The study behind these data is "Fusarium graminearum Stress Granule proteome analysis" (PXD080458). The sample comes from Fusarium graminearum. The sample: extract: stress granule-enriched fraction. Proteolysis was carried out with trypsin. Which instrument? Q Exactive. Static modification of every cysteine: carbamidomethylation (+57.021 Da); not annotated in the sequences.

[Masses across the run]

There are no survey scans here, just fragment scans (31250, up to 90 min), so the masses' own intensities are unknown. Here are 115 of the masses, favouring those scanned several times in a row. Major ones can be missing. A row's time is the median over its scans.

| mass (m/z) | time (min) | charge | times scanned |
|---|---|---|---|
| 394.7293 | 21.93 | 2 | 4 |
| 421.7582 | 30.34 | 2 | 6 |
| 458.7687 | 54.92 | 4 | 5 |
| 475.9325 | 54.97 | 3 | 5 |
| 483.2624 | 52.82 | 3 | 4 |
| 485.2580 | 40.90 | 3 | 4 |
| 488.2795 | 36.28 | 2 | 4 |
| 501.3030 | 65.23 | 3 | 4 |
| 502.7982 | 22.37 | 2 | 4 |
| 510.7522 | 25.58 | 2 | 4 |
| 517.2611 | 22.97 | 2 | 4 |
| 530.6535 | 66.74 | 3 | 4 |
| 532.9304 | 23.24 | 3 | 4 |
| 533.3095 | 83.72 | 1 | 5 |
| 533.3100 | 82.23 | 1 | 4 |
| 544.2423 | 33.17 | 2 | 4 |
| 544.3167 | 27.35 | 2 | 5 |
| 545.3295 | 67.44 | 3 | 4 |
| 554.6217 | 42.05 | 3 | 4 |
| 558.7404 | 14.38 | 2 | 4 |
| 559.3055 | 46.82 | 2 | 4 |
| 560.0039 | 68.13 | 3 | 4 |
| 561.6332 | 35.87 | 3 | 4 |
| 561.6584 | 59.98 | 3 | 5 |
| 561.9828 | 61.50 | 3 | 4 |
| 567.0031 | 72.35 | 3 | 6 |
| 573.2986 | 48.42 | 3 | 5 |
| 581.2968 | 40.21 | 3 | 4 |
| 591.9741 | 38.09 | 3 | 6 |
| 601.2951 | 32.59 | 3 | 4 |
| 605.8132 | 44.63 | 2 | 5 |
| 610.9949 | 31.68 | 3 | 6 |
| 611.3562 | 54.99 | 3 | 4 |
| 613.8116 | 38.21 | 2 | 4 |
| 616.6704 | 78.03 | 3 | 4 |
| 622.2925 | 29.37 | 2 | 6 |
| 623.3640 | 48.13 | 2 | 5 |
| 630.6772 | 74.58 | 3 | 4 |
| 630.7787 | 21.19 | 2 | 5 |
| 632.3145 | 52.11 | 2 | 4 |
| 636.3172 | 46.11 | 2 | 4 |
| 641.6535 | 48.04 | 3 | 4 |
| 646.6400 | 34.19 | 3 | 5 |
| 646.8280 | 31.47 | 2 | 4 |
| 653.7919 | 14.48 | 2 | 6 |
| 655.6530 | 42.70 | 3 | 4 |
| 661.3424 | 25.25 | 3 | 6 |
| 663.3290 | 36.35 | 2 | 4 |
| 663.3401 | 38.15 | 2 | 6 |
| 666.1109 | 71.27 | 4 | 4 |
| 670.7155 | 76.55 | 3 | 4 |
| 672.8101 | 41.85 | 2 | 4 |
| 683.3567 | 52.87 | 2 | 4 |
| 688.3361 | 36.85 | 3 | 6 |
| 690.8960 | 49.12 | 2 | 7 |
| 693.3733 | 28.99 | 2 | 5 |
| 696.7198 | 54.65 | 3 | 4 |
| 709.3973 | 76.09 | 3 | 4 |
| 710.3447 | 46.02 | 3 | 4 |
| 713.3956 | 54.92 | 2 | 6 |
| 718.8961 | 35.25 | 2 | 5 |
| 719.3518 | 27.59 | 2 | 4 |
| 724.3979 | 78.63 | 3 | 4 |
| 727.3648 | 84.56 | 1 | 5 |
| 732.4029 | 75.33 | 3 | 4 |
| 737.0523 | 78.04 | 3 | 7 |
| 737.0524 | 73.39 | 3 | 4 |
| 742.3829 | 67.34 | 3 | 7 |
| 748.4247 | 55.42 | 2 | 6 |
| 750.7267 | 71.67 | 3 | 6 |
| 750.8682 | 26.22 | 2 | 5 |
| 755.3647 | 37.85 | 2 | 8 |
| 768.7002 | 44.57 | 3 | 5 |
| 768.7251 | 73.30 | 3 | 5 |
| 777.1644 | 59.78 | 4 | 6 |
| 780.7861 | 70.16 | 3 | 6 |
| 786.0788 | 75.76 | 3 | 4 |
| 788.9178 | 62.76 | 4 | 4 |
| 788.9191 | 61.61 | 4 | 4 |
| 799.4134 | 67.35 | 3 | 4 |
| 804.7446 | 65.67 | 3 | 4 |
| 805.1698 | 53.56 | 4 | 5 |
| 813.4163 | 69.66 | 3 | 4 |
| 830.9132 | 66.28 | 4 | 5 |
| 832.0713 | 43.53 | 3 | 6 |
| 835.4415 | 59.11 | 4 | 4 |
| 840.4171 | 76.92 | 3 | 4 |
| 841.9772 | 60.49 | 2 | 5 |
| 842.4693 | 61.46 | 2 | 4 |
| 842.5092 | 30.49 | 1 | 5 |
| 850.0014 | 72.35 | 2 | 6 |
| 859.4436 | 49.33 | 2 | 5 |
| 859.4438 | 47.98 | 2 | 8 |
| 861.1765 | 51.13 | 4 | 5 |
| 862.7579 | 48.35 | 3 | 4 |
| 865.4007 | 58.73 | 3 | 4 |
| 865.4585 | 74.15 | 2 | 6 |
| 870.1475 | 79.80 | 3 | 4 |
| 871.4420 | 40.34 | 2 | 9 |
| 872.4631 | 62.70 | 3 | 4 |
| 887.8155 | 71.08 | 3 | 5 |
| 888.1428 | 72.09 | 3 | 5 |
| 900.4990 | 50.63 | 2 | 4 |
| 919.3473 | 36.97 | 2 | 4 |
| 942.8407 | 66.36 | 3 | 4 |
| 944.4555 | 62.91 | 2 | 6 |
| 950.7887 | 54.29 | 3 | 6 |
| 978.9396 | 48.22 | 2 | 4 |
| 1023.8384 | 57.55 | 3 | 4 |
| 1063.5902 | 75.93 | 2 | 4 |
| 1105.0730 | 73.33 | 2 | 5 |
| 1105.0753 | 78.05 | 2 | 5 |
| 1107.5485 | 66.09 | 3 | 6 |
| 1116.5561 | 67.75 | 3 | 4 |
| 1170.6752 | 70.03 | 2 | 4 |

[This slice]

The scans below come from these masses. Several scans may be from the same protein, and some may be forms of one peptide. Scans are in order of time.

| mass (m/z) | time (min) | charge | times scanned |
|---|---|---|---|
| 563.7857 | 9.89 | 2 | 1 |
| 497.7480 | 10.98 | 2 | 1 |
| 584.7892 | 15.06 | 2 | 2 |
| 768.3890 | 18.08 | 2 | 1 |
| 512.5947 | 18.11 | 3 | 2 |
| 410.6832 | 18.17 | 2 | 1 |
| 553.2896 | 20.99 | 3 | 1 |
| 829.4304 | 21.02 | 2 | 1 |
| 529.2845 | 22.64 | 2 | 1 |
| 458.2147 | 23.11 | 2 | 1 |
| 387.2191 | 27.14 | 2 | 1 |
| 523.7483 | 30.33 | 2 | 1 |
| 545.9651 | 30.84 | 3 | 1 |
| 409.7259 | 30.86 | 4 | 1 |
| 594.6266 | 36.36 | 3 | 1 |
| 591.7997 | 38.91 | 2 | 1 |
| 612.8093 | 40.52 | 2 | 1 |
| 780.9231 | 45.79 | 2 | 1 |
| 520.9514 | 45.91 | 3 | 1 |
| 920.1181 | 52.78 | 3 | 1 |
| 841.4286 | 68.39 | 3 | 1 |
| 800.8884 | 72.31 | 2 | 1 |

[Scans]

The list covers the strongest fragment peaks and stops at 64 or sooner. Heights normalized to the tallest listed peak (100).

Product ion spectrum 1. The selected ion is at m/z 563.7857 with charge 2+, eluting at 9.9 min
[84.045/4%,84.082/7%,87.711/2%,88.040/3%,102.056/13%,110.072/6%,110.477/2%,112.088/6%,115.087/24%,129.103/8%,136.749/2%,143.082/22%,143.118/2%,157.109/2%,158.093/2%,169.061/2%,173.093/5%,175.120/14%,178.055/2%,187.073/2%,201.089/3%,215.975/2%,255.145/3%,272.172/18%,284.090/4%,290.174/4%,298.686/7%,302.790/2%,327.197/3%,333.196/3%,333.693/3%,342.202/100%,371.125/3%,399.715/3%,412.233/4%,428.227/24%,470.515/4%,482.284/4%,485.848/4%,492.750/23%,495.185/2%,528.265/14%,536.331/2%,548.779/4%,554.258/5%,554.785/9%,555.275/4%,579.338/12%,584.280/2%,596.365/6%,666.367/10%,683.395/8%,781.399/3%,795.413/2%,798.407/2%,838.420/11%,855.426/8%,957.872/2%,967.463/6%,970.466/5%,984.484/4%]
Matched peaks: 84.045: E-H2O immonium, 88.040: D immonium, 102.056: E immonium, 112.088: R-NH3 immonium, 115.087: a2, 143.082: b2, 157.109: y1-H2O, 158.093: y1-NH3, 169.061: internal EG-H2O, 173.093: internal AE-CO, 175.120: y1, 187.073: internal EG, 201.089: internal AE, 255.145: y2-NH3, 272.172: y2, 290.174: y5-NH3²⁺, 298.686: y5²⁺, 333.196: y6-H2O²⁺, 333.693: y6-NH3²⁺, 342.202: y6²⁺, 399.715: y7²⁺, 412.233: internal SPAR, 428.227: y8²⁺, 482.284: y4-NH3, 492.750: y9²⁺, 528.265: y10²⁺, 554.785: prec-H2O²⁺, 555.275: prec-NH3²⁺, 579.338: y5-NH3, 596.365: y5, 666.367: y6-NH3, 683.395: y6, 781.399: y7-NH3, 838.420: y8-NH3, 967.463: y9-NH3, 984.484: y9
Candidates:
1. AAEGDSPARPR [99%]
Source protein: Peptidyl-prolyl cis-trans isomerase D (CPR6, Q4HXF6, Gibberella zeae)

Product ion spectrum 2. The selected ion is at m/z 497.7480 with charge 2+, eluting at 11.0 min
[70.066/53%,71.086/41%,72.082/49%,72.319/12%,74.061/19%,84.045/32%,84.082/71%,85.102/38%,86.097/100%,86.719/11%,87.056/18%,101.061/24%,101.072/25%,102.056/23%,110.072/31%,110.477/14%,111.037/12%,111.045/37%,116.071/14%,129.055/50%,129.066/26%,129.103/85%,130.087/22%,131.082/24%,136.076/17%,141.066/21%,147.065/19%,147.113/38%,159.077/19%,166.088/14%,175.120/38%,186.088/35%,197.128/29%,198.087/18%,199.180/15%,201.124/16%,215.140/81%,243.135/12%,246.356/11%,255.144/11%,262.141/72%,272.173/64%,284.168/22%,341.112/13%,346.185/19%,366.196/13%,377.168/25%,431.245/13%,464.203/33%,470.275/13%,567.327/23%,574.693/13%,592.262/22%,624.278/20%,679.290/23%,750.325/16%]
Matched peaks: no ion series assigned
Candidates: unassigned

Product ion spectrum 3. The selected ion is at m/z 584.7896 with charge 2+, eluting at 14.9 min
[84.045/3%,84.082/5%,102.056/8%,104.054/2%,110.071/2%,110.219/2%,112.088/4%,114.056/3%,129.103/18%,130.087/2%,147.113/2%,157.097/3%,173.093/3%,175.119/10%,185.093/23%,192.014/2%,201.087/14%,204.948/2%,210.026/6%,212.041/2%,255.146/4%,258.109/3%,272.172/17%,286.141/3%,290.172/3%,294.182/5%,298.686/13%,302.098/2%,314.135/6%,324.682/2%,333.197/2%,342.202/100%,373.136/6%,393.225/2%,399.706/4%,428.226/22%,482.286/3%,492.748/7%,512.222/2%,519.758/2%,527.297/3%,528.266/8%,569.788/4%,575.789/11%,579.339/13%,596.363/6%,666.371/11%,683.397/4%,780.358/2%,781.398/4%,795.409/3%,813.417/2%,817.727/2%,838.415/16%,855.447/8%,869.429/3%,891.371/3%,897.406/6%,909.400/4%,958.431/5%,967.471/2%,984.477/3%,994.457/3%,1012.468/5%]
Relative to scan 1, this peptide measures about 42.01 Da heavier. Shared peaks include that scan's y5, y5²⁺, y6, y6²⁺, y8²⁺, y9, y9²⁺ and y10²⁺. Moved by the same mass: scan 1's b2 to 185.093.
Matched peaks: 84.045: E-H2O immonium, 102.056: E immonium, 112.088: R-NH3 immonium, 114.056: b1, 157.097: a2, 173.093: internal AE-CO, 175.119: y1, 185.093: b2, 201.087: internal AE, 255.146: y2-NH3, 258.109: internal AEG, 272.172: y2, 286.141: a3, 290.172: y5-NH3²⁺, 298.686: y5²⁺, 302.098: internal EGD, 314.135: b3, 333.197: y6-H2O²⁺, 342.202: y6²⁺, 373.136: internal AEGD, 428.226: y8²⁺, 482.286: y4-NH3, 492.748: y9²⁺, 519.758: y10-NH3²⁺, 528.266: y10²⁺, 575.789: prec-H2O²⁺, 579.339: y5-NH3, 596.363: y5, 666.371: y6-NH3, 683.397: y6, 781.398: y7-NH3, 838.415: y8-NH3, 855.447: y8, 897.406: b9, 967.471: y9-NH3, 984.477: y9, 994.457: b10
Candidates:
1. [+42.0106]-AAEGDSPARPR [99%]
Source protein: Peptidyl-prolyl cis-trans isomerase D (CPR6, Q4HXF6, Gibberella zeae)

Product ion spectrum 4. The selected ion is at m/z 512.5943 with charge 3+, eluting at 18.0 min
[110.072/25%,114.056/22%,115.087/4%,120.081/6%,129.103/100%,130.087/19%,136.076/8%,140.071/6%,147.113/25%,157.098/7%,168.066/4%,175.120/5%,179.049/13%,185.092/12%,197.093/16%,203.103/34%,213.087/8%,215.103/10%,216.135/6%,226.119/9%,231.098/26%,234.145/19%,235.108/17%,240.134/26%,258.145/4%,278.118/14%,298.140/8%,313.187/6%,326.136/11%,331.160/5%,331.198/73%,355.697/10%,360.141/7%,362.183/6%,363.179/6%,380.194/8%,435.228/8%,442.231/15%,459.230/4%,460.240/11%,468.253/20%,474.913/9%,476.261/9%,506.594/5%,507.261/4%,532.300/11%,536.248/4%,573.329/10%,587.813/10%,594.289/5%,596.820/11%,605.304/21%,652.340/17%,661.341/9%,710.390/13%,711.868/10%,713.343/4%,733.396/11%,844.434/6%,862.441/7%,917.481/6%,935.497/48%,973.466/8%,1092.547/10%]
Matched peaks: 110.072: H immonium, 114.056: b1, 129.103: y1-H2O, 130.087: y1-NH3, 147.113: y1, 157.098: y3-H2O²⁺, 185.092: internal PS, 197.093: b2-H2O, 203.103: internal TE-CO, 213.087: internal TE-H2O, 215.103: b2, 216.135: y2-H2O, 226.119: internal PQ, 231.098: internal TE, 234.145: y2, 240.134: internal EK-H2O, 258.145: internal EK, 313.187: y3-H2O, 326.136: b3-H2O, 331.198: y3, 355.697: y6²⁺, 360.141: internal TEE, 362.183: internal HLE-H2O, 363.179: internal PQH, 380.194: internal HLE, 442.231: y4-H2O, 460.240: y4, 468.253: y8²⁺, 474.913: y12³⁺, 476.261: internal PQHL, 506.594: prec-H2O³⁺, 532.300: y9²⁺, 573.329: y5, 587.813: y10-H2O²⁺, 594.289: b10-H2O²⁺, 596.820: y10²⁺, 605.304: internal PQHLE, 652.340: y11-H2O²⁺, 661.341: y11²⁺, 710.390: y6, 711.868: y12²⁺, 917.481: y8-H2O, 935.497: y8
Candidates:
1. [+42.0106]-ATEEKPQHLEPSK [99%]
Source protein: Protein-lysine N-methyltransferase EFM4 (EFM4, A0A2H3HIR2, Gibberella zeae)

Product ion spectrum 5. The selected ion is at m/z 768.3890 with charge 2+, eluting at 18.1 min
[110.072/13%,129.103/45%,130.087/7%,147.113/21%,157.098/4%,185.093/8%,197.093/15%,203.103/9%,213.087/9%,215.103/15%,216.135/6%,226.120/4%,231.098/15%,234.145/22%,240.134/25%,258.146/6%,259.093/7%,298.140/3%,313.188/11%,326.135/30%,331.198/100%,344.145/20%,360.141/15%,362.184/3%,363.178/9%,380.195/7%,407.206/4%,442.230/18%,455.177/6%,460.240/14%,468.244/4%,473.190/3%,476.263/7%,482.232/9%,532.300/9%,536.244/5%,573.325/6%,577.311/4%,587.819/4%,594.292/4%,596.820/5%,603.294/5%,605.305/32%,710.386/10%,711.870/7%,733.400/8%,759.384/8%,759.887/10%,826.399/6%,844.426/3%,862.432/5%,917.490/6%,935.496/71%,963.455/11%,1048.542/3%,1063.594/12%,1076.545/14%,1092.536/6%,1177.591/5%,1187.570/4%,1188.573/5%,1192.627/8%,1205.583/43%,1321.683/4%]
Same neutral mass as scan 4, in a different charge state and at about the same time. Shared peaks include that scan's y3, y4, y5, y6, y8, y9²⁺, y10²⁺ and y12²⁺.
Matched peaks: 110.072: H immonium, 129.103: y1-H2O, 130.087: y1-NH3, 147.113: y1, 157.098: internal PS-CO, 185.093: internal PS, 197.093: b2-H2O, 203.103: internal TE-CO, 213.087: internal TE-H2O, 215.103: b2, 216.135: y2-H2O, 226.120: internal PQ, 231.098: internal TE, 234.145: y2, 240.134: internal EK-H2O, 258.146: internal EK, 259.093: internal EE, 313.188: y3-H2O, 326.135: b3-H2O, 331.198: y3, 344.145: b3, 360.141: internal TEE, 362.184: internal HLE-H2O, 363.178: internal PQH, 380.195: internal HLE, 442.230: y4-H2O, 455.177: b4-H2O, 460.240: y4, 473.190: b4, 476.263: internal PQHL, 482.232: b8²⁺, 532.300: y9²⁺, 573.325: y5, 587.819: y10-H2O²⁺, 594.292: b10-H2O²⁺, 596.820: y10²⁺, 603.294: b10²⁺, 605.305: internal PQHLE, 710.386: y6, 711.870: y12²⁺, 759.384: prec-H2O²⁺, 759.887: prec-H2O²⁺+i, 826.399: b7, 917.490: y8-H2O, 935.496: y8, 963.455: b8, 1048.542: a9, 1063.594: y9, 1076.545: b9, 1177.591: a10, 1187.570: b10-H2O, 1188.573: b10-H2O+i, 1192.627: y10, 1205.583: b10, 1321.683: y11
Candidates:
1. [+42.0106]-ATEEKPQHLEPSK [99%]
Source protein: Protein-lysine N-methyltransferase EFM4 (EFM4, A0A2H3HIR2, Gibberella zeae)

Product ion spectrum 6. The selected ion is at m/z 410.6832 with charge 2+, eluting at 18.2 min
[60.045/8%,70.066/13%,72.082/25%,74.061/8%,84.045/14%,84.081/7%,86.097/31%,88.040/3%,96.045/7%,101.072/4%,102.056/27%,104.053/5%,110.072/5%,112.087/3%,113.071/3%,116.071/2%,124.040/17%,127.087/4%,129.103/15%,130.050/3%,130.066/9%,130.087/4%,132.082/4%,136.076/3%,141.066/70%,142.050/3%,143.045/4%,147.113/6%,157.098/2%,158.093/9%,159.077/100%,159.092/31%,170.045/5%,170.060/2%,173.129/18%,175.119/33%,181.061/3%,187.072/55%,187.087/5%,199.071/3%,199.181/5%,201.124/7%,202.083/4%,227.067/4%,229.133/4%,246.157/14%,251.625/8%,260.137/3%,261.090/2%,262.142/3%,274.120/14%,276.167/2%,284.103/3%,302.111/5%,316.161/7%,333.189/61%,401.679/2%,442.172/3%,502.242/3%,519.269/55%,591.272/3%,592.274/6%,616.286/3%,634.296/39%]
Matched peaks: 60.045: S immonium, 84.045: E-H2O immonium, 88.040: D immonium, 102.056: E immonium, 112.087: R-NH3 immonium, 158.093: y1-NH3, 159.077: a2, 159.092: W immonium, 175.119: y1, 187.072: b2, 229.133: y2-NH3, 246.157: y2, 251.625: y4-NH3²⁺, 260.137: y4²⁺, 274.120: internal WS, 316.161: y3-NH3, 333.189: y3, 401.679: prec-H2O²⁺, 502.242: y4-NH3, 519.269: y4, 616.286: y5-H2O, 634.296: y5
Candidates:
1. GEDWSAR [99%]
Source protein: Protein-lysine N-methyltransferase EFM4 (EFM4, A0A2H3HIR2, Gibberella zeae)

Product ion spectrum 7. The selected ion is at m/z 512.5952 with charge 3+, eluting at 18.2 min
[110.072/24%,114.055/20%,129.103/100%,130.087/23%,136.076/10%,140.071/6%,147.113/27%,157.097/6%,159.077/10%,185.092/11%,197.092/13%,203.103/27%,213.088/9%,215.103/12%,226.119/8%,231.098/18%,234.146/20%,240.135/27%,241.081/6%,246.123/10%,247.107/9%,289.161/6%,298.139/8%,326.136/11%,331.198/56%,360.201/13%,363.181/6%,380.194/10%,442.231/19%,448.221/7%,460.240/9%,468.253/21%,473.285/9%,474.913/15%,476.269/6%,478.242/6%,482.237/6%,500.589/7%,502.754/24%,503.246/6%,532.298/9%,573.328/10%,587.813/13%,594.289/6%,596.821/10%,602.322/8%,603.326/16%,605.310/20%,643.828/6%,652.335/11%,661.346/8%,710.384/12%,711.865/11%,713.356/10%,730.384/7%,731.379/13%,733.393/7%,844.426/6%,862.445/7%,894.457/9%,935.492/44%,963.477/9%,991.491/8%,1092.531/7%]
The same neutral mass as scan 5, at another charge and at about the same time. Recurring here: that scan's y3, y4, y5, y6, y8, y9²⁺, y10²⁺ and y12²⁺.
Matched peaks: 110.072: H immonium, 114.055: b1, 129.103: y1-H2O, 130.087: y1-NH3, 147.113: y1, 157.097: y3-H2O²⁺, 185.092: internal PS, 197.092: b2-H2O, 203.103: internal TE-CO, 213.088: internal TE-H2O, 215.103: b2, 226.119: internal PQ, 231.098: internal TE, 234.146: y2, 326.136: b3-H2O, 331.198: y3, 363.181: internal PQH, 380.194: internal HLE, 442.231: y4-H2O, 460.240: y4, 468.253: y8²⁺, 474.913: y12³⁺, 482.237: b8²⁺, 532.298: y9²⁺, 573.328: y5, 587.813: y10-H2O²⁺, 594.289: b10-H2O²⁺, 596.821: y10²⁺, 652.335: y11-H2O²⁺, 661.346: y11²⁺, 710.384: y6, 711.865: y12²⁺, 935.492: y8
Candidates:
1. [+42.0106]-ATEEKPQHLEPSK [99%]
Source protein: Protein-lysine N-methyltransferase EFM4 (EFM4, A0A2H3HIR2, Gibberella zeae)

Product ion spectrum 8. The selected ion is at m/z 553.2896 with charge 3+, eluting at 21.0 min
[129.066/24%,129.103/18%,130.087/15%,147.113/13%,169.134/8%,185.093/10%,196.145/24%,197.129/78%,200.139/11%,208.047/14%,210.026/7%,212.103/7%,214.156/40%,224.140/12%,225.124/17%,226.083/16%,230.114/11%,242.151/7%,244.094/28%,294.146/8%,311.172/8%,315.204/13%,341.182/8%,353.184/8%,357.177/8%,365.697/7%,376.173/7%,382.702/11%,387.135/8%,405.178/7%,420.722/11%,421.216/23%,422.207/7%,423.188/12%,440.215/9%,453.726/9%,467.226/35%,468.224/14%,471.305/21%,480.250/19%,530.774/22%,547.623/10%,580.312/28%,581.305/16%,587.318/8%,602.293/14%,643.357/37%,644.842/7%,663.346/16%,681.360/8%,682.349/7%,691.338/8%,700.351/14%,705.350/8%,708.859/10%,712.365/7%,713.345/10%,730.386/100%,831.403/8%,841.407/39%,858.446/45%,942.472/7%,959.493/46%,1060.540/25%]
Matched peaks: 129.103: y1-H2O, 130.087: y1-NH3, 147.113: y1, 200.139: y2-H2O, 212.103: internal TQ-H2O, 214.156: a2, 224.140: b2-H2O, 225.124: b2-NH3, 226.083: internal EN-H2O, 230.114: internal TQ, 242.151: b2, 244.094: internal EN, 315.204: y3, 353.184: b3-H2O, 357.177: internal IEN, 365.697: y7²⁺, 420.722: y8-H2O²⁺, 421.216: y8-NH3²⁺, 467.226: b4-H2O, 471.305: y4, 480.250: y9²⁺, 530.774: y10²⁺, 580.312: b5-H2O, 587.318: y11²⁺, 643.357: y6, 681.360: b6-H2O, 682.349: b6-NH3, 700.351: y13-NH3²⁺, 708.859: y13²⁺, 730.386: y7, 858.446: y8, 942.472: y9-NH3, 959.493: y9, 1060.540: y10
Candidates:
1. QIENLTTQSGDRPAK [99%]
Source protein: Peptidyl-prolyl cis-trans isomerase D (CPR6, Q4HXF6, Gibberella zeae)

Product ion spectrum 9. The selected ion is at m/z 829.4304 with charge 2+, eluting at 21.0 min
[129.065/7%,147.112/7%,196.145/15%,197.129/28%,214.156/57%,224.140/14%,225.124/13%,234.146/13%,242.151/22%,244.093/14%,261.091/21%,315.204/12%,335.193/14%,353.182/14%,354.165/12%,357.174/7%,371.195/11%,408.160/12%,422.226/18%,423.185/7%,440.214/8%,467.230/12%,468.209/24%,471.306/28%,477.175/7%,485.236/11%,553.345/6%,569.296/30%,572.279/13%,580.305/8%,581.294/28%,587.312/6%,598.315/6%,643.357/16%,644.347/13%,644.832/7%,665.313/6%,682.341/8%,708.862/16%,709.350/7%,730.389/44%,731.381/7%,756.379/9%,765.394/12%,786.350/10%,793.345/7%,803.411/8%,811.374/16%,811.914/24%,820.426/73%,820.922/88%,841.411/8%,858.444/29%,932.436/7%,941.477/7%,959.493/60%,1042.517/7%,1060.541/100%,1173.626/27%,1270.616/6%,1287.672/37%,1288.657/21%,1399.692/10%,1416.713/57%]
Same neutral mass as scan 8, in a different charge state and at about the same time. Shared peaks include that scan's y4, y6, y7, y8, y9, y10, y11²⁺ and y13²⁺.
Matched peaks: 147.112: y1, 214.156: a2, 224.140: b2-H2O, 225.124: b2-NH3, 242.151: b2, 244.093: internal EN, 315.204: y3, 353.182: b3-H2O, 354.165: b3-NH3, 371.195: b3, 467.230: b4-H2O, 468.209: b4-NH3, 471.306: y4, 485.236: b4, 580.305: b5-H2O, 581.294: b5-NH3, 587.312: y11²⁺, 598.315: b5, 643.357: y6, 644.347: y12²⁺, 682.341: b6-NH3, 708.862: y13²⁺, 730.389: y7, 756.379: b14²⁺, 765.394: y14²⁺, 820.426: prec-H2O²⁺, 820.922: prec-NH3²⁺, 841.411: y8-NH3, 858.444: y8, 941.477: y9-H2O, 959.493: y9, 1042.517: y10-H2O, 1060.541: y10, 1173.626: y11, 1287.672: y12, 1399.692: y13-NH3, 1416.713: y13
Candidates:
1. QIENLTTQSGDRPAK [99%]
Source protein: Peptidyl-prolyl cis-trans isomerase D (CPR6, Q4HXF6, Gibberella zeae)

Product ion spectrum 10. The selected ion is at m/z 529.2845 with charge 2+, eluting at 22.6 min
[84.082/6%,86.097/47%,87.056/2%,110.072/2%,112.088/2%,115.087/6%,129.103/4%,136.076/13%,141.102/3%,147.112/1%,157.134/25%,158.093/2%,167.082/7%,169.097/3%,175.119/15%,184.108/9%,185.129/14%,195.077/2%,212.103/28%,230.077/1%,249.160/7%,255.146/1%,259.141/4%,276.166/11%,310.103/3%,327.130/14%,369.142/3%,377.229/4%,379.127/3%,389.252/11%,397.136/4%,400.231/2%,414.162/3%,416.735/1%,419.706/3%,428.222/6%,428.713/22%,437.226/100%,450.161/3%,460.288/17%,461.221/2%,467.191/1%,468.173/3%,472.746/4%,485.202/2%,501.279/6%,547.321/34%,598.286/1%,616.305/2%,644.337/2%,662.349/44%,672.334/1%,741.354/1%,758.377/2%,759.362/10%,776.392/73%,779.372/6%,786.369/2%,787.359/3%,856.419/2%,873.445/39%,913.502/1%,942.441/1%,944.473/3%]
Matched peaks: 86.097: L/I immonium, 87.056: N immonium, 112.088: R-NH3 immonium, 141.102: internal AP-CO, 157.134: a2, 158.093: y1-NH3, 169.097: internal AP, 175.119: y1, 184.108: internal PN-CO, 185.129: b2, 212.103: internal PN, 230.077: internal ND, 259.141: y2-NH3, 276.166: y2, 327.130: internal PND, 389.252: y3, 414.162: internal PNDS, 428.222: y8-H2O²⁺, 428.713: y8-NH3²⁺, 437.226: y8²⁺, 460.288: y4, 472.746: y9²⁺, 485.202: internal PNDSA, 547.321: y5, 598.286: b6, 644.337: y6-H2O, 662.349: y6, 758.377: y7-H2O, 759.362: y7-NH3, 776.392: y7, 856.419: y8-NH3, 873.445: y8, 944.473: y9
Candidates:
1. LAPNDSAITR [99%]
Source protein: Peptidyl-prolyl cis-trans isomerase D (CPR6, Q4HXF6, Gibberella zeae)

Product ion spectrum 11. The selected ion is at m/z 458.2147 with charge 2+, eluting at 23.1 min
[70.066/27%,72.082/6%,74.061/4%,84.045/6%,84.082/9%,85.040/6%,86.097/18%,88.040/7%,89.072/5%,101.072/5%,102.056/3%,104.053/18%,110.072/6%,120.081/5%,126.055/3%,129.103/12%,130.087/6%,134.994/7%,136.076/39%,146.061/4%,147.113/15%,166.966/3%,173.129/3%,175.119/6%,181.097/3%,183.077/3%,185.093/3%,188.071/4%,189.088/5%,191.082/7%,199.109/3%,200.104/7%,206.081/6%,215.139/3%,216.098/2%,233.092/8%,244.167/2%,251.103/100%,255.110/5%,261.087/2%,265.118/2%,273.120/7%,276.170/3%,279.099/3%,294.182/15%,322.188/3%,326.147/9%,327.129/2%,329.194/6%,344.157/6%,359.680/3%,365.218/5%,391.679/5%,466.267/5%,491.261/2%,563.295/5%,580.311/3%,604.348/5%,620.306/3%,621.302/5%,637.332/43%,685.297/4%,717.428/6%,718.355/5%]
Matched peaks: 74.061: T immonium, 84.082: K-NH3 immonium, 88.040: a1, 120.081: F immonium, 129.103: y1-H2O, 130.087: y1-NH3, 136.076: Y immonium, 147.113: y1, 216.098: internal NT, 251.103: a2, 255.110: internal GNT-H2O, 261.087: b2-H2O, 273.120: internal GNT, 276.170: y2-H2O, 279.099: b2, 294.182: y2, 344.157: internal GNTA, 365.218: y3, 466.267: y4, 580.311: y5, 620.306: y6-NH3, 637.332: y6
Candidates:
1. DYGNTAFK [99%]
Source protein: Peptidyl-prolyl cis-trans isomerase D (CPR6, Q4HXF6, Gibberella zeae)

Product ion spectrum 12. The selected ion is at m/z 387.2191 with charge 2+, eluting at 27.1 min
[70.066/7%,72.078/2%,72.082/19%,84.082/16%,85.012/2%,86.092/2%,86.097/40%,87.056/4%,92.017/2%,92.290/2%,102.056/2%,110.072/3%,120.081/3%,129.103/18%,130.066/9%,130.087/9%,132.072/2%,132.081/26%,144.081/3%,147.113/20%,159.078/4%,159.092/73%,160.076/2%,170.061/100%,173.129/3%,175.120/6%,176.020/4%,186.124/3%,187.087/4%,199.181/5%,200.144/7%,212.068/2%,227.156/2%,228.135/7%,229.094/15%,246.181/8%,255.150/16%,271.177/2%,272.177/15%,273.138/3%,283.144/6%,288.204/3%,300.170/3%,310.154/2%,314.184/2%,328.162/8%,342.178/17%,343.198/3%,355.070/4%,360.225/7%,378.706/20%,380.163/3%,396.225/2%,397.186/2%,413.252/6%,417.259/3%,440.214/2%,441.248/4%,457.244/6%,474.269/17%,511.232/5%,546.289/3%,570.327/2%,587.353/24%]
Matched peaks: 72.082: V immonium, 84.082: K-NH3 immonium, 86.097: L/I immonium, 87.056: N immonium, 129.103: y1-H2O, 130.087: y1-NH3, 147.113: y1, 159.092: W immonium, 186.124: y2-H2O, 272.177: a2, 300.170: b2, 328.162: internal GVNG, 378.706: prec-NH3²⁺, 457.244: y5-NH3, 474.269: y5, 570.327: y6-NH3, 587.353: y6
Candidates:
1. WLGVNGK [30%]
Source protein: Trichodiene oxygenase cytochrome P450 (MDCFG202_LOCUS63773, A0A9N8NDL2, Gibberella zeae), if the peptide is right

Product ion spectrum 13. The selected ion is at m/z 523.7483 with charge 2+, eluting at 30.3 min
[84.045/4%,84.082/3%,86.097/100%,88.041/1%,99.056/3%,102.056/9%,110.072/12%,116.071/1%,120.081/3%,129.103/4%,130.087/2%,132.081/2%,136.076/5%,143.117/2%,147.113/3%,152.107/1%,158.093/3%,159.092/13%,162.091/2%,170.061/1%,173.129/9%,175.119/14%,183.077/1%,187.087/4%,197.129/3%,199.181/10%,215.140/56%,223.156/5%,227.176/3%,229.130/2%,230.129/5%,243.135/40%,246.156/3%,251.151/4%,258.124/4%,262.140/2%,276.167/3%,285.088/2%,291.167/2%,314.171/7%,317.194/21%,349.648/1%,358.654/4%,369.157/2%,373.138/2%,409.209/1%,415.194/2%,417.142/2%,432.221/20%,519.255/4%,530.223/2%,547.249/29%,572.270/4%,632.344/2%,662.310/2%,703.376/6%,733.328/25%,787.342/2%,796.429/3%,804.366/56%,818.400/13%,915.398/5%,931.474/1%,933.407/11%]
Matched peaks: 84.045: E-H2O immonium, 86.097: L/I immonium, 88.041: D immonium, 102.056: E immonium, 158.093: y1-NH3, 159.092: W immonium, 175.119: y1, 215.140: a2, 229.130: y2-NH3, 230.129: internal AW-CO, 243.135: b2, 246.156: y2, 258.124: internal AW, 314.171: b3, 317.194: y3, 358.654: y6-NH3²⁺, 373.138: internal DDAA, 415.194: y4-NH3, 417.142: internal WDD, 432.221: y4, 530.223: y5-NH3, 547.249: y5, 733.328: y6, 787.342: y7-NH3, 804.366: y7, 915.398: y8-H2O, 933.407: y8
Candidates:
1. LEAWDDAAR [99%]
Source protein: Peptidyl-prolyl cis-trans isomerase D (CPR6, Q4HXF6, Gibberella zeae)

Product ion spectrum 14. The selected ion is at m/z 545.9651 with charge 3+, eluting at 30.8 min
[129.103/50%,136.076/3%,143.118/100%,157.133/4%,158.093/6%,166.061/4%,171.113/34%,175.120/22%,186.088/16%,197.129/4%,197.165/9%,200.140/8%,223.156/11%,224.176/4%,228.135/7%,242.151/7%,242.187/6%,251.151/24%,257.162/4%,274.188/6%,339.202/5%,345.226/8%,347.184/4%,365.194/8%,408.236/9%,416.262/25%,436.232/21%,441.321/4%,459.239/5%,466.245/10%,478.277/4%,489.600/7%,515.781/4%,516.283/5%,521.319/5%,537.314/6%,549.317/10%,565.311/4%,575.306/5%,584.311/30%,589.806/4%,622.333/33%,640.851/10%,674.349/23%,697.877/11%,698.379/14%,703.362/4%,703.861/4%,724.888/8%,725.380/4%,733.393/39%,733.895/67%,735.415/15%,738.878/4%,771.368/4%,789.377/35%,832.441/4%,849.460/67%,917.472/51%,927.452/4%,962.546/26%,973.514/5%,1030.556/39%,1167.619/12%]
Matched peaks: 143.118: a2, 158.093: y1-NH3, 171.113: b2, 175.120: y1, 186.088: internal AN, 200.140: internal NI-CO, 223.156: internal IH-CO, 228.135: internal NI, 242.151: b3, 251.151: internal IH, 257.162: y2-NH3, 274.188: y2, 345.226: y3, 365.194: internal NIH, 416.262: y4, 436.232: internal ANIH, 459.239: y8²⁺, 478.277: internal NIHL, 515.781: y9²⁺, 575.306: y10-H2O²⁺, 584.311: y10²⁺, 640.851: y11²⁺, 674.349: y6, 697.877: y12²⁺, 698.379: y12²⁺+i, 733.393: y13²⁺, 733.895: y13²⁺+i, 771.368: y7-H2O, 789.377: y7, 917.472: y8, 962.546: b9, 1030.556: y9, 1167.619: y10
Candidates:
1. GLANIHLKDEEAAVR [99%]
Source protein: Peptidyl-prolyl cis-trans isomerase D (CPR6, Q4HXF6, Gibberella zeae)
Probably co-isolated: KINLGVGAYR (2+), giving 242.187: b2, 466.245: y4, 565.311: y5, 622.333: y6, 735.415: y7, 849.460: y8

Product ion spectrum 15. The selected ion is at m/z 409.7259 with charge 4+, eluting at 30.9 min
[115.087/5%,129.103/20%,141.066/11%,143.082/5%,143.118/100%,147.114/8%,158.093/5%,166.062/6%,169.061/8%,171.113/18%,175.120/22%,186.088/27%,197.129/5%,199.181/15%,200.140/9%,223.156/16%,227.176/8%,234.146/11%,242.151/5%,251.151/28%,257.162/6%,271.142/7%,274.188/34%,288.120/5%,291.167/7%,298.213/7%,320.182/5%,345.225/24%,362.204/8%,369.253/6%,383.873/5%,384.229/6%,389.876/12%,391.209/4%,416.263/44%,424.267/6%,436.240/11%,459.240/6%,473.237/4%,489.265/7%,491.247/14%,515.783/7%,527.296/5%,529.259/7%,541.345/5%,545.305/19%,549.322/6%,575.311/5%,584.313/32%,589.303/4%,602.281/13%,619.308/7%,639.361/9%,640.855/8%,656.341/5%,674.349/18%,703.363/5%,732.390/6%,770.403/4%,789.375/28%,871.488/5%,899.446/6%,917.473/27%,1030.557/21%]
The same neutral mass as scan 14, in a different charge state and at about the same time. The peaks in common include that scan's y6, y7, y8, y8²⁺, y9, y9²⁺, y10²⁺ and y11²⁺.
Matched peaks: 115.087: internal AA-CO, 143.082: internal AA, 143.118: a2, 158.093: y1-NH3, 171.113: b2, 175.120: y1, 186.088: internal AN, 223.156: internal IH-CO, 242.151: b3, 251.151: internal IH, 257.162: y2-NH3, 274.188: y2, 345.225: y3, 389.876: y10³⁺, 416.263: y4, 424.267: b8²⁺, 459.240: y8²⁺, 489.265: y13³⁺, 515.783: y9²⁺, 527.296: y5-H2O, 545.305: y5, 575.311: y10-H2O²⁺, 584.313: y10²⁺, 640.855: y11²⁺, 656.341: y6-H2O, 674.349: y6, 789.375: y7, 917.473: y8, 1030.557: y9
Candidates:
1. GLANIHLKDEEAAVR [99%]
Source protein: Peptidyl-prolyl cis-trans isomerase D (CPR6, Q4HXF6, Gibberella zeae)
Probably co-isolated: LIAAQLQEAGSK (3+), giving 147.114: y1, 227.176: b2, 234.146: y2, 291.167: y3, 298.213: b3, 362.204: y4, 369.253: b4, 491.247: y5, 619.308: y6, 732.390: y7

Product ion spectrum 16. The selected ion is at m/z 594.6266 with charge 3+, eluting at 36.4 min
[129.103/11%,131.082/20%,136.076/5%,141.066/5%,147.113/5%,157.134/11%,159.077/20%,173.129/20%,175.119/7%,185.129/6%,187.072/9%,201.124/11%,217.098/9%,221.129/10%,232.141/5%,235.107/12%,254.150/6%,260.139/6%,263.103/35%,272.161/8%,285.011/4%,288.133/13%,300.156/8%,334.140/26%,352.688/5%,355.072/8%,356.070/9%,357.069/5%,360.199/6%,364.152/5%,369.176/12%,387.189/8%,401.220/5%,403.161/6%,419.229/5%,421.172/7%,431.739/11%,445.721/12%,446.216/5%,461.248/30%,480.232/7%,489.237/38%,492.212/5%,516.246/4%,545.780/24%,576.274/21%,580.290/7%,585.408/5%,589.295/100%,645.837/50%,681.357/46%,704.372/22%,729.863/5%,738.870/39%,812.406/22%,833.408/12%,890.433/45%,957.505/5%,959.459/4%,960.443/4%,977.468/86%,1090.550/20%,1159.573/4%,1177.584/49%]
Matched peaks: 131.082: a2, 141.066: b2-H2O, 157.134: internal AI-CO, 159.077: b2, 173.129: internal IS-CO, 175.119: y1, 185.129: internal AI, 187.072: internal DA, 201.124: internal IS, 232.141: y2, 235.107: internal FD-CO, 254.150: internal AIS-H2O, 263.103: internal FD, 272.161: internal AIS, 288.133: b3-H2O, 300.156: internal DAI, 334.140: internal FDA, 352.688: y6²⁺, 360.199: y3, 364.152: internal TFD, 387.189: internal DAIS, 403.161: b4-H2O, 421.172: b4, 445.721: y8²⁺, 461.248: y4, 480.232: y9-H2O²⁺, 489.237: y9²⁺, 492.212: b5, 545.780: y10²⁺, 576.274: y5, 580.290: y11-H2O²⁺, 589.295: y11²⁺, 645.837: y12²⁺, 681.357: y13²⁺, 704.372: y6, 729.863: y14-H2O²⁺, 738.870: y14²⁺, 812.406: y15²⁺, 833.408: y7, 890.433: y8, 959.459: y9-H2O, 960.443: y9-NH3, 977.468: y9, 1090.550: y10, 1159.573: y11-H2O, 1177.584: y11
Candidates:
1. GTFDAISLSGEKDTQGR [99%]
Source protein: Protein-lysine N-methyltransferase EFM4 (EFM4, A0A2H3HIR2, Gibberella zeae)

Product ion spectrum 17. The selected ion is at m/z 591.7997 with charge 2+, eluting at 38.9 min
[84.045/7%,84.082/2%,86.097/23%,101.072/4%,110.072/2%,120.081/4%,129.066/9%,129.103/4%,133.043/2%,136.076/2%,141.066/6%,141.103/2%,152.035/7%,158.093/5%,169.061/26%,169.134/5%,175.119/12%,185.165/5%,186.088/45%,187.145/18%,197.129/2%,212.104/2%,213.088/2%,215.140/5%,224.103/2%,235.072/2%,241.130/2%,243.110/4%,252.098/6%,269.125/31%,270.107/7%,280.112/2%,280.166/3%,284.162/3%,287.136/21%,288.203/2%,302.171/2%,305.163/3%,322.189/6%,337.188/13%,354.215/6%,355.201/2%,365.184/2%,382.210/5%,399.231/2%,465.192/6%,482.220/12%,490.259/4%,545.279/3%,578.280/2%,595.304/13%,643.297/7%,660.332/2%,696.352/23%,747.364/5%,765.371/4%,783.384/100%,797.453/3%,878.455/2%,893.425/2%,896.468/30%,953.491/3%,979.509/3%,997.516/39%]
Matched peaks: 84.045: Q-NH3 immonium, 86.097: L/I immonium, 101.072: Q immonium, 120.081: F immonium, 133.043: C(cam) immonium, 158.093: a2, 169.061: b2-NH3, 175.119: y1, 186.088: b2, 187.145: internal TI-CO, 197.129: internal TI-H2O, 215.140: internal TI, 269.125: b3-H2O, 270.107: b3-NH3, 284.162: internal TIS-H2O, 287.136: b3, 302.171: internal TIS, 305.163: y2-NH3, 322.189: y2, 382.210: b4-H2O, 465.192: y3-NH3, 482.220: y3, 490.259: y8-H2O²⁺, 578.280: y4-NH3, 595.304: y4, 696.352: y5, 765.371: y6-H2O, 783.384: y6, 878.455: y7-H2O, 896.468: y7, 979.509: y8-H2O, 997.516: y8
Candidates:
1. GQTISTLCFR [99%]
Source protein: Protein-lysine N-methyltransferase EFM4 (EFM4, A0A2H3HIR2, Gibberella zeae)

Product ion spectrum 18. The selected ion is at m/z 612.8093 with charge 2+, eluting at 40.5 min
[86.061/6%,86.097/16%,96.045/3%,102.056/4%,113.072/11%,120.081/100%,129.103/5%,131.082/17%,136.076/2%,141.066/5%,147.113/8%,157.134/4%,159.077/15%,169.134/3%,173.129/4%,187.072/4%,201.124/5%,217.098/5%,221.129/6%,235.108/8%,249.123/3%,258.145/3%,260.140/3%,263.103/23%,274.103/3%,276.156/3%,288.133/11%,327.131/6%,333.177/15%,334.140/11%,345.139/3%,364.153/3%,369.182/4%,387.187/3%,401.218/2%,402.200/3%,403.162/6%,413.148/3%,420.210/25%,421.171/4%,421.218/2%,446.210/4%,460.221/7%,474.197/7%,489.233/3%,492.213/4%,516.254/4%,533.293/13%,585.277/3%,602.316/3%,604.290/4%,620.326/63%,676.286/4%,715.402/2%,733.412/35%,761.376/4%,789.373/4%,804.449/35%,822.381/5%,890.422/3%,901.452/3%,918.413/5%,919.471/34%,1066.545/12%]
Relative to scan 16, this peptide measures about 557.25 Da lighter. Shared peaks include scan 16's b2, b4 and b5. Moved by the same mass: that scan's y6 to 147.113 (y1 here), y7 to 276.156 (y2 here), y8 to 333.177 (y3 here), y9 to 420.210 (y4 here), y10 to 533.293 (y5 here).
Matched peaks: 86.097: L/I immonium, 102.056: E immonium, 120.081: F immonium, 129.103: y1-H2O, 131.082: a2, 141.066: b2-H2O, 147.113: y1, 159.077: b2, 173.129: internal IS-CO, 187.072: internal DA, 201.124: internal IS, 221.129: internal TF-CO, 235.108: internal FD-CO, 249.123: internal TF, 258.145: y2-H2O, 263.103: internal FD, 274.103: internal SGE, 276.156: y2, 288.133: b3-H2O, 333.177: y3, 334.140: internal FDA, 364.153: internal TFD, 387.187: internal DAIS, 402.200: y4-H2O, 403.162: b4-H2O, 420.210: y4, 421.171: b4, 474.197: b5-H2O, 492.213: b5, 533.293: y5, 602.316: y6-H2O, 620.326: y6, 715.402: y7-H2O, 733.412: y7, 804.449: y8, 919.471: y9, 1066.545: y10
Candidates:
1. GTFDAISLSGEK [99%]
Source protein: Protein-lysine N-methyltransferase EFM4 (EFM4, A0A2H3HIR2, Gibberella zeae)

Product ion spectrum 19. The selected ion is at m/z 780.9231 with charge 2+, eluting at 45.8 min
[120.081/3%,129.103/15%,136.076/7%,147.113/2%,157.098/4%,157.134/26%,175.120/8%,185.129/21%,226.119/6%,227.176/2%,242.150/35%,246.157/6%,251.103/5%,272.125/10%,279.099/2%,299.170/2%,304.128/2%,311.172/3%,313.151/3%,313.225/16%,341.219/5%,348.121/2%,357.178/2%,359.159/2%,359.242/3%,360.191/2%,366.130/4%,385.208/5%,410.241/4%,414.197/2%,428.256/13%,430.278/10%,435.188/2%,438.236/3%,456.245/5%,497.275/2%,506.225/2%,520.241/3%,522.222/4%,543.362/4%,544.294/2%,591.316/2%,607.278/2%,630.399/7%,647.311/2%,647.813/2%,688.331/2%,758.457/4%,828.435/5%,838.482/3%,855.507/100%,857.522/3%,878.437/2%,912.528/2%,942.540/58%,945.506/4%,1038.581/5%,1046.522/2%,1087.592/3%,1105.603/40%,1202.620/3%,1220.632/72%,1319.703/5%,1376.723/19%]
Matched peaks: 129.103: internal GV-CO, 136.076: Y immonium, 157.098: internal GV, 157.134: a2, 175.120: y1, 185.129: b2, 226.119: internal PQ, 242.150: b3, 246.157: y2, 251.103: internal YS, 272.125: internal GVD, 279.099: internal DY, 313.151: internal SPQ, 313.225: a4, 341.219: b4, 348.121: internal DYS-H2O, 359.242: y3, 366.130: internal DYS, 385.208: internal LGVD, 428.256: y8²⁺, 430.278: y4, 435.188: internal GVDY, 438.236: b5-H2O, 456.245: b5, 497.275: internal PQSIA, 543.362: y5, 630.399: y6, 688.331: b7-H2O, 758.457: y7, 838.482: y8-NH3, 855.507: y8, 942.540: y9, 1087.592: y10-H2O, 1105.603: y10, 1220.632: y11, 1319.703: y12, 1376.723: y13
Candidates:
1. ALGVDYSPQSIALAR [99%]
Source protein: Protein-lysine N-methyltransferase EFM4 (EFM4, A0A2H3HIR2, Gibberella zeae)

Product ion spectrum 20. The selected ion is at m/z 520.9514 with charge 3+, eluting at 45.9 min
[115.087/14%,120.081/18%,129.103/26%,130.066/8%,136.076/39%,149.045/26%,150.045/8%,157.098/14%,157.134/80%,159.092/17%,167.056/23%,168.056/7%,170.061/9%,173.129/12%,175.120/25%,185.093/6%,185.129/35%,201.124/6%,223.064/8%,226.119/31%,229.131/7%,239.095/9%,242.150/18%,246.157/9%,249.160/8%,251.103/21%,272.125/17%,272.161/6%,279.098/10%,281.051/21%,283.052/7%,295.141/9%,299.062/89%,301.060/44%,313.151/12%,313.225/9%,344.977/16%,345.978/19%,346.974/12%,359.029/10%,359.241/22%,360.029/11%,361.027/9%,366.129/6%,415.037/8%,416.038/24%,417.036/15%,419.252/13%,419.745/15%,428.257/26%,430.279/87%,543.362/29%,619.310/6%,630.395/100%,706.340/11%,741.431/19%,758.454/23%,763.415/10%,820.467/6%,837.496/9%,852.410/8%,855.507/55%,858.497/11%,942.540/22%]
The same neutral mass as scan 19, in a different charge state and at about the same time. Recurring here: that scan's y3, y4, y5, y6, y7, y8, y8²⁺ and y9.
Matched peaks: 129.103: internal GV-CO, 136.076: Y immonium, 157.098: internal GV, 157.134: a2, 173.129: internal SI-CO, 175.120: y1, 185.093: internal SP, 185.129: b2, 201.124: internal SI, 226.119: internal PQ, 229.131: y2-NH3, 242.150: b3, 246.157: y2, 251.103: internal YS, 272.125: internal GVD, 272.161: internal SIA, 279.098: internal DY, 295.141: internal SPQ-H2O, 313.151: internal SPQ, 359.241: y3, 366.129: internal DYS, 419.252: y8-H2O²⁺, 419.745: y8-NH3²⁺, 428.257: y8²⁺, 430.279: y4, 543.362: y5, 619.310: b6, 630.395: y6, 706.340: b7, 741.431: y7-NH3, 758.454: y7, 837.496: y8-H2O, 855.507: y8, 942.540: y9
Candidates:
1. ALGVDYSPQSIALAR [99%]
Source protein: Protein-lysine N-methyltransferase EFM4 (EFM4, A0A2H3HIR2, Gibberella zeae)

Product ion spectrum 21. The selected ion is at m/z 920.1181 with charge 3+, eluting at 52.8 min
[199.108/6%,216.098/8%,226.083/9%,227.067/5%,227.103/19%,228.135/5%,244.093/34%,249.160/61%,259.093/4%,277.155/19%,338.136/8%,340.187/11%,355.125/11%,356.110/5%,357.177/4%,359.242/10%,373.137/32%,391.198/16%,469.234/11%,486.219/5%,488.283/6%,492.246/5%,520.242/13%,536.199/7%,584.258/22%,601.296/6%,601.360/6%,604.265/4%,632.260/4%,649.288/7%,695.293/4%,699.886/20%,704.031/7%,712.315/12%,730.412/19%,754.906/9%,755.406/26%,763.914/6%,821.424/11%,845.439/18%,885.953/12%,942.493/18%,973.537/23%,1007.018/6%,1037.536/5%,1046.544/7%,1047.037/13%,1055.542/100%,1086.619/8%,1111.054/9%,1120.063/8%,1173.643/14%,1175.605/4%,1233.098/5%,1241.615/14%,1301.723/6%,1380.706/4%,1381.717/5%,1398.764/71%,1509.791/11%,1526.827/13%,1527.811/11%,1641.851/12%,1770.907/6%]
Matched peaks: 199.108: internal EP-CO, 216.098: internal QS, 226.083: internal NE-H2O, 227.103: internal EP, 228.135: internal IN, 244.093: internal NE, 249.160: a2, 259.093: internal EE, 277.155: b2, 340.187: internal PEL, 355.125: internal NEE-H2O, 357.177: internal INE, 359.242: y3, 373.137: internal NEE, 391.198: b3, 469.234: internal EPEL, 486.219: internal INEE, 488.283: y4, 492.246: a4, 520.242: b4, 584.258: internal PELED, 632.260: b5-NH3, 649.288: b5, 699.886: y12²⁺, 712.315: internal PELEDQ, 730.412: y6, 754.906: y13-H2O²⁺, 755.406: y13-NH3²⁺, 763.914: y13²⁺, 821.424: y14²⁺, 845.439: y7, 885.953: y15²⁺, 942.493: y16²⁺, 973.537: y8, 1007.018: y17²⁺, 1046.544: y18-H2O²⁺, 1047.037: y18-NH3²⁺, 1055.542: y18²⁺, 1086.619: y9, 1111.054: y19-H2O²⁺, 1120.063: y19²⁺, 1173.643: y10, 1233.098: y21-NH3²⁺, 1241.615: y21²⁺, 1301.723: y11, 1398.764: y12, 1509.791: y13-NH3, 1526.827: y13, 1641.851: y14, 1770.907: y15
Candidates:
1. YINEEPELEDQPQSIKDELEALR [99%]
Source protein: Peptidyl-prolyl cis-trans isomerase D (CPR6, Q4HXF6, Gibberella zeae)

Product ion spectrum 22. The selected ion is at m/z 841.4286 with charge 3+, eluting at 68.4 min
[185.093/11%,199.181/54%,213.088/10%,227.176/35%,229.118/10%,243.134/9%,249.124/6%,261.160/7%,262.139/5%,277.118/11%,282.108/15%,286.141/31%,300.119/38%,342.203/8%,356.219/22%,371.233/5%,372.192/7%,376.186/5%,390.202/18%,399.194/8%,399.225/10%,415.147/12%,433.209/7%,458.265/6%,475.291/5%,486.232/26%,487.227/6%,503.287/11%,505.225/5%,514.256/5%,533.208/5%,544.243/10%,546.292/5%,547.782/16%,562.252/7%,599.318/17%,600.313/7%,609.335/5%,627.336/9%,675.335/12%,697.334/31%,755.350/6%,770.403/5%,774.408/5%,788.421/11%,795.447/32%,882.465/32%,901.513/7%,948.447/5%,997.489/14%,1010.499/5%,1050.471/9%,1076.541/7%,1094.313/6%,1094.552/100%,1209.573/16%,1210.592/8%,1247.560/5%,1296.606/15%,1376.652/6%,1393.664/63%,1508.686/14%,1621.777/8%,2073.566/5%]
Matched peaks: 185.093: internal PS, 199.181: a2, 213.088: internal DP, 227.176: b2, 229.118: internal LD, 243.134: internal LE, 249.124: internal EF-CO, 261.160: internal FL, 262.139: y2, 277.118: internal EF, 282.108: internal DPS-H2O, 286.141: internal LDG, 300.119: internal DPS, 342.203: internal LLD, 356.219: b3, 372.192: internal LEF-H2O, 376.186: internal FLD, 390.202: internal LEF, 399.194: y3, 399.225: internal LDGL, 415.147: internal DPSD, 433.209: internal FLDG, 475.291: a4, 486.232: y4, 503.287: b4, 547.782: y10²⁺, 599.318: y5, 697.334: y13²⁺, 770.403: b7-H2O, 788.421: b7, 795.447: y7, 882.465: y8, 901.513: b8, 997.489: y9, 1010.499: y19²⁺, 1076.541: y10-H2O, 1094.552: y10, 1209.573: y11, 1296.606: y12, 1376.652: y13-NH3, 1393.664: y13, 1508.686: y14, 1621.777: y15
Candidates:
1. ILEFLDGLLDPSDPDSPVLSHDK [99%]
Source protein: Protein-lysine N-methyltransferase EFM4 (EFM4, A0A2H3HIR2, Gibberella zeae)

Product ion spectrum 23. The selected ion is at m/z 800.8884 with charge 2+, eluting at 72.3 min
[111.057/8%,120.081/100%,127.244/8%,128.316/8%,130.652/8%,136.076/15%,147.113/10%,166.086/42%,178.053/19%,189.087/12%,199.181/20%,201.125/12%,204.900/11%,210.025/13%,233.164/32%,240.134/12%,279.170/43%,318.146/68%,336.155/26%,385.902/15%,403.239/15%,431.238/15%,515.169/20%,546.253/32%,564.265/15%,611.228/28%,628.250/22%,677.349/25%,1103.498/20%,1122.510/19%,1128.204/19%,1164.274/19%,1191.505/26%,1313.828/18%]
Matched peaks: 120.081: F immonium, 166.086: y1, 189.087: b2, 201.125: internal SL, 279.170: y2, 318.146: b3-H2O, 336.155: b3, 546.253: b5-H2O, 564.265: b5, 677.349: b6, 1191.505: b12-H2O
Candidates:
1. STFLDLGCGNGSLLF [99%]
Source protein: Protein-lysine N-methyltransferase EFM4 (EFM4, A0A2H3HIR2, Gibberella zeae)

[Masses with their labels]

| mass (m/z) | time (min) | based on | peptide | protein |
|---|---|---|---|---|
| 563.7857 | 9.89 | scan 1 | AAEGDSPARPR | CPR6 |
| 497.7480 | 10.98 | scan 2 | not assigned | - |
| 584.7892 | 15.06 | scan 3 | [+42.0106]-AAEGDSPARPR | CPR6 |
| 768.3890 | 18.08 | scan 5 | [+42.0106]-ATEEKPQHLEPSK | EFM4 |
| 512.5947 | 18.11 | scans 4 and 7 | [+42.0106]-ATEEKPQHLEPSK | EFM4 |
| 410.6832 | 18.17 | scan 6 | GEDWSAR | EFM4 |
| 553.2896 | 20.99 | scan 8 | QIENLTTQSGDRPAK | CPR6 |
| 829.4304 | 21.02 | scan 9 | QIENLTTQSGDRPAK | CPR6 |
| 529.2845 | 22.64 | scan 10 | LAPNDSAITR | CPR6 |
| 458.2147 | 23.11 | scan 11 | DYGNTAFK | CPR6 |
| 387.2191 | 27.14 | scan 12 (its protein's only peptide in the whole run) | WLGVNGK (only a guess) | Trichodiene oxygenase cytochrome P450 (A0A9N8NDL2), if the peptide is right (rests on one peptide) |
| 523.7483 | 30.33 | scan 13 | LEAWDDAAR | CPR6 |
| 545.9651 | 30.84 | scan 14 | GLANIHLKDEEAAVR | CPR6 |
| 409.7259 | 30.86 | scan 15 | GLANIHLKDEEAAVR | CPR6 |
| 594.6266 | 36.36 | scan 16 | GTFDAISLSGEKDTQGR | EFM4 |
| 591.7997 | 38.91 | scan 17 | GQTISTLCFR | EFM4 |
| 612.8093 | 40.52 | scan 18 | GTFDAISLSGEK | EFM4 |
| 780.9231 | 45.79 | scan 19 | ALGVDYSPQSIALAR | EFM4 |
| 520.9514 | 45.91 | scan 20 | ALGVDYSPQSIALAR | EFM4 |
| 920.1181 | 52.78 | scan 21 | YINEEPELEDQPQSIKDELEALR | CPR6 |
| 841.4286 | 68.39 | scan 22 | ILEFLDGLLDPSDPDSPVLSHDK | EFM4 |
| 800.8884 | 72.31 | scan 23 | STFLDLGCGNGSLLF | EFM4 |

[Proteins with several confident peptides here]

- Scans 1, 3, 8, 9, 10, 11, 13, 14, 15 and 21: 7 peptides of Peptidyl-prolyl cis-trans isomerase D (CPR6, Q4HXF6, Gibberella zeae). These scans cover residues 2-12, 155-169, 224-231, 248-270, 284-292, 316-330 and 338-347 of its 372 residues.
- Scans 4, 5, 6, 7, 16, 17, 18, 19, 20, 22 and 23: 8 peptides of Protein-lysine N-methyltransferase EFM4 (EFM4, A0A2H3HIR2, Gibberella zeae). These scans cover residues 2-14, 53-90, 94-115, 159-175 and 237-246 of its 248 residues.